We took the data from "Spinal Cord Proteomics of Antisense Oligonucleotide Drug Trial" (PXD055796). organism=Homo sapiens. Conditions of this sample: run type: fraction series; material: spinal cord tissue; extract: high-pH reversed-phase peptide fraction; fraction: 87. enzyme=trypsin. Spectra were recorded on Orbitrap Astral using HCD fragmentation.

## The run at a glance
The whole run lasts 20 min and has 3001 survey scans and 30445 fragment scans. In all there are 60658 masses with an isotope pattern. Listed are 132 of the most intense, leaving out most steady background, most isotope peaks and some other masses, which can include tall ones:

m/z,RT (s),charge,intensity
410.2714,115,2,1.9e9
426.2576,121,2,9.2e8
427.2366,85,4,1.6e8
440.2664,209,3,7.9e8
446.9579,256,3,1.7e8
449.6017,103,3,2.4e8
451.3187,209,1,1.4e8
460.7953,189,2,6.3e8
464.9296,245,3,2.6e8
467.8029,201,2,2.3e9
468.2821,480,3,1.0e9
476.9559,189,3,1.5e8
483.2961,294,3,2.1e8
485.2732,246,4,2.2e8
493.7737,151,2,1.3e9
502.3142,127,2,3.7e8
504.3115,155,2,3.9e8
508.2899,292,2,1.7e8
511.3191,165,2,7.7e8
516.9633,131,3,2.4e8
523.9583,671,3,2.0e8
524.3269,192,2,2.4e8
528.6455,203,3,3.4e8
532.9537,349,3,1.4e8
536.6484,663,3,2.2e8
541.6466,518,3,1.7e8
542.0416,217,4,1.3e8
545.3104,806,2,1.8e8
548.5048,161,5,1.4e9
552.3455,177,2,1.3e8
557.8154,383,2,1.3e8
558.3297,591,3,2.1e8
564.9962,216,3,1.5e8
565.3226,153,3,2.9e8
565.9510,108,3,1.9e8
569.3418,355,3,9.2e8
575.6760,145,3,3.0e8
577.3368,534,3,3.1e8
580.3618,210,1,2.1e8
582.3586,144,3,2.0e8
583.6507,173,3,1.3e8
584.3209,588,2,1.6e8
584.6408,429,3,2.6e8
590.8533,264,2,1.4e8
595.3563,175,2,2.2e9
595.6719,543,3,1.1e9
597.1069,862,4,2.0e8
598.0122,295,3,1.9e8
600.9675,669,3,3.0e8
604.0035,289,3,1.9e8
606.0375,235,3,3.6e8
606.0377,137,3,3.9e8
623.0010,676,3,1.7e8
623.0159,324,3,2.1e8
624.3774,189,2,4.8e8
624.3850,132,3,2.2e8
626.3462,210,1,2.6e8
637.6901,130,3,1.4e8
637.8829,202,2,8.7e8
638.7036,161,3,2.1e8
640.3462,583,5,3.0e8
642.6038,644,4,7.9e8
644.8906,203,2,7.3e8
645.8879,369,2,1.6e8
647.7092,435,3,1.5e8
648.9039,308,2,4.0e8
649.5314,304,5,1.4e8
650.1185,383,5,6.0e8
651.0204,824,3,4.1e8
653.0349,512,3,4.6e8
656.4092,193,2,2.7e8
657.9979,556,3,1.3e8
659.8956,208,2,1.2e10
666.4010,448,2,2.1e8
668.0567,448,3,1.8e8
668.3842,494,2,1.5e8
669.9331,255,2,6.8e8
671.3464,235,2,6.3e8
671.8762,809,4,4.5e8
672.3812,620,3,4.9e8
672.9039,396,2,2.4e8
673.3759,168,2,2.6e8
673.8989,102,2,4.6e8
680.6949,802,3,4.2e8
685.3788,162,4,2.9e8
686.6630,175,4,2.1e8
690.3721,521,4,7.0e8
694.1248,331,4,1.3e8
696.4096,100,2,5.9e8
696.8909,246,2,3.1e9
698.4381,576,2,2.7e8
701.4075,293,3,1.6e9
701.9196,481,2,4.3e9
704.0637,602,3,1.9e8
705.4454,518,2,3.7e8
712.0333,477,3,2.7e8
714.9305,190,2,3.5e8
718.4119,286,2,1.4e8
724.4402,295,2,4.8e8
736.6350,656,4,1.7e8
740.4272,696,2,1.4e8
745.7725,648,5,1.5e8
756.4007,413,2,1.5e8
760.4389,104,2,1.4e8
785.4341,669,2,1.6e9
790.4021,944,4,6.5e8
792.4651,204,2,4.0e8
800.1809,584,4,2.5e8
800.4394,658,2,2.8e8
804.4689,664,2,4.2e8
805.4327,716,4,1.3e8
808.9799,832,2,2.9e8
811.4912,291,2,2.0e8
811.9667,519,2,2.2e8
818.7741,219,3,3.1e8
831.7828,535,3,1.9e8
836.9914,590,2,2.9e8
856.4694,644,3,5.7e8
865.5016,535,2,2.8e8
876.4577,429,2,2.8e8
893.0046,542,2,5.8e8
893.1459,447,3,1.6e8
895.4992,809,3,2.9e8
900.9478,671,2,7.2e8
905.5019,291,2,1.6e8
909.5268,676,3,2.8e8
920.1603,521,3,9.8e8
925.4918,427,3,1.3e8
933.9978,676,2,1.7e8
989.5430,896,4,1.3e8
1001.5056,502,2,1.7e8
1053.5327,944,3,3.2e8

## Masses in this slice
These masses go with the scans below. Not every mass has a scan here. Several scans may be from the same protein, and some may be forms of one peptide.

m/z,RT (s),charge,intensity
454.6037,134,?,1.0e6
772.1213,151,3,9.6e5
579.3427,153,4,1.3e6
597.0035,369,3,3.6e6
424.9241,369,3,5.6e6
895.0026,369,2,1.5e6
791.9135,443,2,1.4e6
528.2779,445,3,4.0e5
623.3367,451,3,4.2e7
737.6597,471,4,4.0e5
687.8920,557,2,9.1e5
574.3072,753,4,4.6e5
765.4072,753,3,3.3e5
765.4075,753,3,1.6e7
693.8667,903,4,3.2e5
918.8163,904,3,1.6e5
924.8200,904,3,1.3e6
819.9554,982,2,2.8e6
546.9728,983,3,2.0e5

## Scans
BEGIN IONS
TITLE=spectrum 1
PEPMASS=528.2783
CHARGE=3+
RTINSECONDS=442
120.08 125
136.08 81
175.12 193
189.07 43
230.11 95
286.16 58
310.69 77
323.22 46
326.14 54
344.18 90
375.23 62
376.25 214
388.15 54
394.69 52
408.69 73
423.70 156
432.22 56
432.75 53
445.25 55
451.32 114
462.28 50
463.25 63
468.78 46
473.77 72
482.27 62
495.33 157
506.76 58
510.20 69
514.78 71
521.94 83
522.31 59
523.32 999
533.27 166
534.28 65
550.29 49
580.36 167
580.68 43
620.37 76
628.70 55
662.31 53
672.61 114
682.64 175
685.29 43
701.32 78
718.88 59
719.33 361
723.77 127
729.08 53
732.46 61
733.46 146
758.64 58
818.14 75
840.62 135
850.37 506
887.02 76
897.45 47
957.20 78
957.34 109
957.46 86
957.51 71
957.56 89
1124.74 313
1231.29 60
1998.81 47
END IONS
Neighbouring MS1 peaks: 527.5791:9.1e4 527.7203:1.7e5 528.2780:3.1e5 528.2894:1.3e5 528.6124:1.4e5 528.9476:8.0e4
Ions assigned: b2 = 523.32, y7 = 850.37, y6 = 719.33, b1 = 376.25, y1 = 175.12, y4 = 533.27, a2 = 495.33, b4 = 733.46, immonium F = 120.08, internal TQ = 230.11, y6-H2O = 701.32, b3 = 620.37, y3 = 432.22, y5 = 662.31, internal MG = 189.07
Suggested sequence: (tmtpro)-AFPLMGETQER
Reliability: confident

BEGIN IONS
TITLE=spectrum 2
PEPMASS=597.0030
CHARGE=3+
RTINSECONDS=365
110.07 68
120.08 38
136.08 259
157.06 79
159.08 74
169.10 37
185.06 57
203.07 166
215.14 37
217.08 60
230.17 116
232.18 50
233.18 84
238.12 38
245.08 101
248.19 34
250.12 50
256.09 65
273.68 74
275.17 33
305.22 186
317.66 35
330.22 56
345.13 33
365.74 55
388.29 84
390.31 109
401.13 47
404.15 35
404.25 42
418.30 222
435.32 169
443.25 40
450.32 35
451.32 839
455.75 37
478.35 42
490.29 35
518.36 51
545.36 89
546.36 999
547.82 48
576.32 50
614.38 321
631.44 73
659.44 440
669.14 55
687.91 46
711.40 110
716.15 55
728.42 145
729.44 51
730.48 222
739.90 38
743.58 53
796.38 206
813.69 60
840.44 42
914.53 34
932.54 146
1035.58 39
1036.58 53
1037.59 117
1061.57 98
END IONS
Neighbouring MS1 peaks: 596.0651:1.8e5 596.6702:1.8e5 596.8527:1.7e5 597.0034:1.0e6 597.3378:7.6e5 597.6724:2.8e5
Ions assigned: b2 = 546.36, y1 = 451.32, b3 = 659.44, y2 = 614.38, immonium Y = 136.08, b4 = 730.48, b1 = 418.30, whole tag = 305.22, internal SD = 203.07, b6 = 932.54, y3 = 728.42, y3-NH3 = 711.40, a1 = 390.31, internal DE = 245.08, b7 = 1061.57, internal AS = 159.08, a3 = 631.44, internal DE-CO = 217.08, internal SD-H2O = 185.06, a2 = 518.36, y4-NH3 = 840.44
Suggested sequence: (tmtpro)-LQIASDENYK(tmtpro)
Reliability: confident

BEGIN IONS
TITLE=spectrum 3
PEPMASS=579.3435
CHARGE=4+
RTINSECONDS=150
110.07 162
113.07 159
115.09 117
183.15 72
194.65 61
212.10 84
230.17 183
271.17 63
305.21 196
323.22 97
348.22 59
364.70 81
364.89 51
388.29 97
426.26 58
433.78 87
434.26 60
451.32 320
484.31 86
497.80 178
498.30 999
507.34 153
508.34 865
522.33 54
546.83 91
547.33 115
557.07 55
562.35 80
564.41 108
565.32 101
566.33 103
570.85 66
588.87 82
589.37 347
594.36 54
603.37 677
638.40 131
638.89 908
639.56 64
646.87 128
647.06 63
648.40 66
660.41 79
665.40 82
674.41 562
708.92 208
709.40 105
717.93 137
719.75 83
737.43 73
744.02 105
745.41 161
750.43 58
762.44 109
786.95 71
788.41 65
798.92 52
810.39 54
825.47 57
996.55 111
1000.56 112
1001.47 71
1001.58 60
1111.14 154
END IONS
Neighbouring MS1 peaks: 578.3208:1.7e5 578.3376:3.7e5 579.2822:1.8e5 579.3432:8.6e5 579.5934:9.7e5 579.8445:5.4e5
Ions assigned: b3 2+ = 498.30, b6 2+ = 638.89, y2 = 508.34, b5 2+ = 603.37, b7 2+ = 674.41, y1 = 451.32, b8-H2O 2+ = 708.92, whole tag = 305.21, b8 2+ = 717.93, b4 2+ iso1 = 547.33, y4-NH3 = 762.44, b4 2+ = 546.83, b2 2+ = 433.78, b7-H2O 2+ = 665.40, internal K(tmtpro)E = 562.35, b1 = 434.26, b5-H2O 2+ = 594.36
Suggested sequence: (tmtpro)-EK(tmtpro)EPIAASTN(deam)RGK(tmtpro)
Reliability: probable

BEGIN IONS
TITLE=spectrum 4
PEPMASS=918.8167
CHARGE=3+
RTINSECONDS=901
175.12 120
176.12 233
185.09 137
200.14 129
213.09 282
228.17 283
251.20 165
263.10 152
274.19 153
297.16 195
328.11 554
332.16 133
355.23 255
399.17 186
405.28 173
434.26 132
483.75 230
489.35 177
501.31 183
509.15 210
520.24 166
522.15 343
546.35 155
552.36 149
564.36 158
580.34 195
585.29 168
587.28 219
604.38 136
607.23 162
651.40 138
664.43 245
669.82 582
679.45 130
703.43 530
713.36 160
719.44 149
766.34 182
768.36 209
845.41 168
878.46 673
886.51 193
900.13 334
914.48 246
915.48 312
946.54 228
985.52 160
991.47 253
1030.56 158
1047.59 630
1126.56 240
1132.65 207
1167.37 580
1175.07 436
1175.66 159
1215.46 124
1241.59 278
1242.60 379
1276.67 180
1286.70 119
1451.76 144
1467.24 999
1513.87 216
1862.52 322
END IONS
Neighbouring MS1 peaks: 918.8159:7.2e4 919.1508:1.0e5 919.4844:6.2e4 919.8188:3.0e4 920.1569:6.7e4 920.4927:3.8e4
Ions assigned: y10 = 1047.59, internal PDD = 328.11, b4 = 703.43, b10 iso1 = 1242.60, b10 = 1241.59, b7 = 914.48, b9 = 1126.56, y9 = 946.54, y14 = 1513.87, y5 = 501.31, y11 = 1175.66, y10-NH3 = 1030.56, y2 = 274.19, b12 = 1451.76, y1 = 175.12, y12-NH3 = 1286.70
Suggested sequence: (tmtpro)-GLDLN(-nh3)GGPDDPLQQTGQLFGGLVR
Reliability: possible

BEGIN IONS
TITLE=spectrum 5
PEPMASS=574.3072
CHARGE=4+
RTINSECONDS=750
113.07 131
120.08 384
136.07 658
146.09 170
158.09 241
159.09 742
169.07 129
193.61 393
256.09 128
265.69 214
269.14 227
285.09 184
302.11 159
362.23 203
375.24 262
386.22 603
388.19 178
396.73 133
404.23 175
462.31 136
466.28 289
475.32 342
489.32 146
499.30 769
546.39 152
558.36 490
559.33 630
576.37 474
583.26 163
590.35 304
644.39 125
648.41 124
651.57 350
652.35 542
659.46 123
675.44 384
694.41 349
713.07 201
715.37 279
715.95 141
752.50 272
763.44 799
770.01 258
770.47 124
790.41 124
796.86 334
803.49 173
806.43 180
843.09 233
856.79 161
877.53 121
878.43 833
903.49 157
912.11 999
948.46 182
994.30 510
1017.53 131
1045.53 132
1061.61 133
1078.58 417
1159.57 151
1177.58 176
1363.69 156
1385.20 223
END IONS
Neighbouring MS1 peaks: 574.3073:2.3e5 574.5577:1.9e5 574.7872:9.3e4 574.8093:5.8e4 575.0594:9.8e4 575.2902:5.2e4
Ions assigned: y7 = 878.43, y4 = 499.30, immonium W = 159.09, immonium Y = 136.07, y3 = 386.22, b3-H2O = 558.36, b3 = 576.37, y3 2+ = 193.61, b4 = 675.44, b2 = 475.32, y6 = 715.37, y1-NH3 = 158.09, b1 = 362.23, y10 = 1177.58, b5 = 803.49, y10-H2O = 1159.57, y9-NH3 = 1045.53
Suggested sequence: (tmtpro)-GLTVQQWDALYTDLPNR
Reliability: confident

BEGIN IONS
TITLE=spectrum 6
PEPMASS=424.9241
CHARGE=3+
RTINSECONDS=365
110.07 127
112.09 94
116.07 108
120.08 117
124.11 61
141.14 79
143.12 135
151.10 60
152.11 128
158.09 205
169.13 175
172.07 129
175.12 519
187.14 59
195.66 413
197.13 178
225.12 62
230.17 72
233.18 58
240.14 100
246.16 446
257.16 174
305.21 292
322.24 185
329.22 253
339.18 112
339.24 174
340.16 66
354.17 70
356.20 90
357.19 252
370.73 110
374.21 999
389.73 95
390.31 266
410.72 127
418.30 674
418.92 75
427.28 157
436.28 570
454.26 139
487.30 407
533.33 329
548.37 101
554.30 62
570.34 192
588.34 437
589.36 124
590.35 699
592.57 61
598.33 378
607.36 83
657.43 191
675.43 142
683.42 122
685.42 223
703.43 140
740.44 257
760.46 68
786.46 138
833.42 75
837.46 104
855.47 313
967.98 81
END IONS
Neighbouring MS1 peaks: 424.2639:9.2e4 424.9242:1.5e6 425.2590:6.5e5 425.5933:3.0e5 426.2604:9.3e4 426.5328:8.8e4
Ions assigned: y3 = 374.21, b3 = 590.35, b1 = 418.30, y1 = 175.12, y2 = 246.16, y4 = 487.30, b2 = 533.33, y8 = 855.47, whole tag = 305.21, a1 = 390.31, y7 = 740.44, y3-NH3 = 357.19, b4-H2O = 685.42, y1-NH3 = 158.09, y5 = 570.34, internal IT(-h2o) = 197.13, internal IT(-h2o)-CO = 169.13, a4 = 675.43, b4 = 703.43, b5 = 786.46, y6 = 683.42, y7 2+ = 370.73, y8-H2O = 837.46, immonium R-NH3 = 112.09, y3-H2O = 356.20, precursor-H2O 3+ = 418.92
Suggested sequence: (tmtpro)-IDGIT(-h2o)IQAR
Reliability: likely

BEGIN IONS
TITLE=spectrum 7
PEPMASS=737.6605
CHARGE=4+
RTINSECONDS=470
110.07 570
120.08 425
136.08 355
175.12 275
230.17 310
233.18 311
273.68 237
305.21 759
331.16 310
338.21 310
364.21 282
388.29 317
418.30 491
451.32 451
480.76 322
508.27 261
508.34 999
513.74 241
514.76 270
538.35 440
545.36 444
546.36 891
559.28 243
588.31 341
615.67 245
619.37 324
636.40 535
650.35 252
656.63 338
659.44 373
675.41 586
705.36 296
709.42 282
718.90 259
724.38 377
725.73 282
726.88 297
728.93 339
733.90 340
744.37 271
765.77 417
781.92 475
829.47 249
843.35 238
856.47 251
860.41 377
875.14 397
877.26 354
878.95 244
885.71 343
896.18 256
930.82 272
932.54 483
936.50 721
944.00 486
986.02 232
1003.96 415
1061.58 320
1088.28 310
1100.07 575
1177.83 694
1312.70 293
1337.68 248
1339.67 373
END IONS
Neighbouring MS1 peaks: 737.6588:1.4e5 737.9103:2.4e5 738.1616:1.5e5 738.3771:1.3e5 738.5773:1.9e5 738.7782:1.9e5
Against scan 2, this peptide measures about 1158.63 Da heavier. Recurring here: scan 2's b1, b2, b3, b6, b7 and y1.
Ions assigned: y2 = 508.34, b2 = 546.36, whole tag = 305.21, b14 2+ = 1100.07, y3 = 636.40, b1 = 418.30, b11 2+ = 944.00, b6 = 932.54, y1 = 451.32, b3 = 659.44, b9 = 1339.67, immonium Y = 136.08, y3-NH3 = 619.37, b7 = 1061.58
Suggested sequence: (tmtpro)-LQIASDEN(deam)YK(tmtpro)DPTNLQGK(tmtpro)
Reliability: likely
Other possibilities: (tmtpro)-LQIASDENYK(tmtpro)DPTN(deam)LQGK(tmtpro) (unlikely)
The fragments leave the site open.

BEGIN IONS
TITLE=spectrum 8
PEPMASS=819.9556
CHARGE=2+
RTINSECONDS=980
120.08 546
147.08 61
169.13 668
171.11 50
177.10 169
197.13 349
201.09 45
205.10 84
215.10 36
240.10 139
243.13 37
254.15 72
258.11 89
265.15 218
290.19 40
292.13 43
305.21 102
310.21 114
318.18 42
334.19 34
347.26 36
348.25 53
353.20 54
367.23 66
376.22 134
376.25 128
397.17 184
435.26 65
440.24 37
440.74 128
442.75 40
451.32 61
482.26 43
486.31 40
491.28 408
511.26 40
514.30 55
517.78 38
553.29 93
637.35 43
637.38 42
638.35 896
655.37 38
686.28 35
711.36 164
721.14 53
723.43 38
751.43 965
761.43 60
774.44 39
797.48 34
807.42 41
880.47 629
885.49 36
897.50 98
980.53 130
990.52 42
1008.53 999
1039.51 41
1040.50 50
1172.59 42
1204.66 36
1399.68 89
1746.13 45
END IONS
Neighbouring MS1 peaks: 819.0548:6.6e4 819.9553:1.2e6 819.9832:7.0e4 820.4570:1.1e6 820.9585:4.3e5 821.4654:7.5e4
Ions assigned: b6 = 1008.53, b4 = 751.43, b3 = 638.35, internal PV-CO = 169.13, b5 = 880.47, immonium F = 120.08, b2 = 491.28, internal PV = 197.13, y2 = 265.15, internal GF-CO = 177.10, internal EQ-H2O = 240.10, a6 = 980.53, b1 = 376.25, internal PVL = 310.21, whole tag = 305.21, internal EQ = 258.11, internal GF = 205.10, internal PVLG = 367.23, y4 = 435.26, internal PVLGF = 514.30, a1 = 348.25, internal LG = 171.11, internal LGF = 318.18, b6-H2O = 990.52, a4 = 723.43, internal LE = 243.13, b8 = 1204.66
Suggested sequence: (tmtpro)-ADFLEQPVLGFV
Reliability: confident

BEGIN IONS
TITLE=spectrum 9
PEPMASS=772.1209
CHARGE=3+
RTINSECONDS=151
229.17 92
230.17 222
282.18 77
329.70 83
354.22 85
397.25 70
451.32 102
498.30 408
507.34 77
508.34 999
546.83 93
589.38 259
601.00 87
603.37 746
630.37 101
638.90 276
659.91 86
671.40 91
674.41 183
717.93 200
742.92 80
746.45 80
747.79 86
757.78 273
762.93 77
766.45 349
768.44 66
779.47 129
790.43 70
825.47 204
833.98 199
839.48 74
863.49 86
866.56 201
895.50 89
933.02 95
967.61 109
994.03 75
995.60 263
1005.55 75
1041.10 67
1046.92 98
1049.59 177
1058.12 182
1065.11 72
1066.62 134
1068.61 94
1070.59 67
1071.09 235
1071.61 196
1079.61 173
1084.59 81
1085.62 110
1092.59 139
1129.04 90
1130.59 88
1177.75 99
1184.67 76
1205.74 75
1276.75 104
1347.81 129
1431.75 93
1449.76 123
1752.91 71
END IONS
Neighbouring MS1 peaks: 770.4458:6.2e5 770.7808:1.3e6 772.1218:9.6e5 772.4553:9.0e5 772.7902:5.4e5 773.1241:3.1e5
The same neutral mass as scan 3, at another charge and at about the same time. Recurring here: scan 3's b3 2+, b4 2+, b5 2+, b6 2+, b7 2+, b8 2+, y1 and y2.
Ions assigned: y2 = 508.34, b5 2+ = 603.37, b3 2+ = 498.30, precursor-NH3 3+ = 766.45, b6 2+ = 638.90, b3 = 995.60, b2 = 866.56, b8 2+ = 717.93, b7 2+ = 674.41, y8-NH3 = 1092.59, y4 = 779.47, b7 = 1347.81, a3 = 967.61, b6 = 1276.75, y1 = 451.32, b6-NH3 2+ = 630.37, y11-NH3 = 1431.75, b4 2+ = 546.83, b11-NH3 2+ = 895.50, y5-NH3 = 863.49, internal PIA = 282.18, b5 = 1205.74, b9 2+ = 768.44
Suggested sequence: (tmtpro)-EK(tmtpro)EPIAASTN(deam)RGK(tmtpro)
Reliability: probable

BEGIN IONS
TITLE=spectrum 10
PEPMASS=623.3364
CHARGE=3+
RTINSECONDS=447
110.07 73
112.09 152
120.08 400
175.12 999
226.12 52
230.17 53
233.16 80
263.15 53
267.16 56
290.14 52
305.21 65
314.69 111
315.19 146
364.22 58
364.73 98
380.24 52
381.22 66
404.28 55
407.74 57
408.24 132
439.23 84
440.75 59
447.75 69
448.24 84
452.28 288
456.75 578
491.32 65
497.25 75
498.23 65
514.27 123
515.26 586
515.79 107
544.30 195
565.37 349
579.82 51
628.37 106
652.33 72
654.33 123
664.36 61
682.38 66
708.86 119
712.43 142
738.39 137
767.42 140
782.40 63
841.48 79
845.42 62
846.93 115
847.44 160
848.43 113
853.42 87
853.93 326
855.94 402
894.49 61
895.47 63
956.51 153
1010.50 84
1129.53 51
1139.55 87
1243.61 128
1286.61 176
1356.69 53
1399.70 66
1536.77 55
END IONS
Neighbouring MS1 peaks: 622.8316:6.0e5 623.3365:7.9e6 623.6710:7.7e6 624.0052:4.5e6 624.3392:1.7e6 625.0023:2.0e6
Ions assigned: y1 = 175.12, y4 = 515.26, y7 2+ = 456.75, immonium F = 120.08, b2 = 565.37, b1 = 452.28, y10-NH3 = 1286.61, b11 2+ = 847.44, b5 = 956.51, immonium R-NH3 = 112.09, b3 = 712.43, y6-NH3 = 767.42, y8 2+ = 514.27, y5-NH3 = 654.33, y11 2+ = 708.86, y9-NH3 = 1139.55, y7-NH3 2+ = 448.24, y8-NH3 = 1010.50, b4 = 841.48, y4-H2O = 497.25, y10 2+ = 652.33, y7-H2O 2+ = 447.75, y11-NH3 = 1399.70, y4-NH3 = 498.23, whole tag = 305.21, y7-NH3 = 895.47, y7-H2O = 894.49, y2 = 290.14, internal PQ = 226.12
Suggested sequence: (tmtpro)-FIFEDQIRPQDR
Reliability: confident

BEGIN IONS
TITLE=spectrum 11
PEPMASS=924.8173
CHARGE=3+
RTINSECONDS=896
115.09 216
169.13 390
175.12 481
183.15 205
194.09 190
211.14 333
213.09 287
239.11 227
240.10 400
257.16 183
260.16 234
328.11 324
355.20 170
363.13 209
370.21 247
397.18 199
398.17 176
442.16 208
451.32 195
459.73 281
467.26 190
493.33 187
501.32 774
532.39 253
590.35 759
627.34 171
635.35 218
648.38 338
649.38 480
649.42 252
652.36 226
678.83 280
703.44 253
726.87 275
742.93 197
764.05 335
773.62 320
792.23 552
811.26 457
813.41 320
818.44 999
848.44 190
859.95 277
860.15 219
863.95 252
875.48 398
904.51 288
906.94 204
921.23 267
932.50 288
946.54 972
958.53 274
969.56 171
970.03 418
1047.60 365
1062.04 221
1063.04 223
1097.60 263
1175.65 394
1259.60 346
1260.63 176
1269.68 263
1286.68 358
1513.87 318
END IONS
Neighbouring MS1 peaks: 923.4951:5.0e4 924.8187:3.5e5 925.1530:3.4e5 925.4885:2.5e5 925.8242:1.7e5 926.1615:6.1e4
Ions assigned: y9 = 946.54, y5 = 501.32, b3 = 590.35, y1 = 175.12, b6 = 875.48, y11 = 1175.65, y10 = 1047.60, y12-NH3 = 1286.68, b10 = 1259.60, y6 = 648.38, internal PDD = 328.11, y14 = 1513.87, b7 = 932.50, a7 = 904.51, b4 = 703.44, y16-NH3 2+ = 863.95, internal LQQ = 370.21, y12 2+ = 652.36, internal PLQQ = 467.26, y2-NH3 = 257.16
Suggested sequence: (tmtpro)-GLDLN(deam)GGPDDPLQQTGQLFGGLVR
Reliability: confident

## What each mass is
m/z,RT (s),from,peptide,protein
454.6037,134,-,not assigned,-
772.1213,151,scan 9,(tmtpro)-EK(tmtpro)EPIAASTN(deam)RGK(tmtpro),SPTAN1
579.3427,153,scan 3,(tmtpro)-EK(tmtpro)EPIAASTN(deam)RGK(tmtpro),SPTAN1
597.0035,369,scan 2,(tmtpro)-LQIASDENYK(tmtpro),SPTAN1
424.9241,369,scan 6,(tmtpro)-IDGIT(-h2o)IQAR (uncertain),"SPTAN1, if the peptide is right"
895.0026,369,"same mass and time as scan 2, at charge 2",(tmtpro)-LQIASDENYK(tmtpro),SPTAN1
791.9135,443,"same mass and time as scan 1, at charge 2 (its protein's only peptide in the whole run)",(tmtpro)-AFPLMGETQER,PSD2 (rests on one peptide)
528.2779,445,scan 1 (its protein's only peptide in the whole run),(tmtpro)-AFPLMGETQER,PSD2 (rests on one peptide)
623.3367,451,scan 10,(tmtpro)-FIFEDQIRPQDR,SLC4A1
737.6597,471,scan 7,(tmtpro)-LQIASDEN(deam)YK(tmtpro)DPTNLQGK(tmtpro) (site uncertain),SPTAN1
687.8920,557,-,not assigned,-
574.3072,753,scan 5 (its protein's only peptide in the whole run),(tmtpro)-GLTVQQWDALYTDLPNR,PGM3 (rests on one peptide)
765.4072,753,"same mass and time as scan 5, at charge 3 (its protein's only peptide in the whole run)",(tmtpro)-GLTVQQWDALYTDLPNR,PGM3 (rests on one peptide)
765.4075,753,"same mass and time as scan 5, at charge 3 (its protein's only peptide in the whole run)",(tmtpro)-GLTVQQWDALYTDLPNR,PGM3 (rests on one peptide)
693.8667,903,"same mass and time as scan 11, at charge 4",(tmtpro)-GLDLN(deam)GGPDDPLQQTGQLFGGLVR,SLC4A1
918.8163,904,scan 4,(tmtpro)-GLDLN(-nh3)GGPDDPLQQTGQLFGGLVR (only a guess),"SLC4A1, if the peptide is right"
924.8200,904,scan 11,(tmtpro)-GLDLN(deam)GGPDDPLQQTGQLFGGLVR,SLC4A1
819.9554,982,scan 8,(tmtpro)-ADFLEQPVLGFV,SLC4A1
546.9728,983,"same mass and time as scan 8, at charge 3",(tmtpro)-ADFLEQPVLGFV,SLC4A1

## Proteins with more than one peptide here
- Scans 2, 3, 7 and 9: 3 peptides of Spectrin alpha chain, non-erythrocytic 1 (SPTAN1, Q13813). These scans cover residues 64-81 and 802-814 of its 2472 residues. Scan 6 may belong here too.
- Scans 8, 10 and 11: 3 peptides of Band 3 anion transport protein (SLC4A1, P02730). These scans cover residues 139-150, 234-245 and 361-384 of its 911 residues. Scan 4 may belong here too.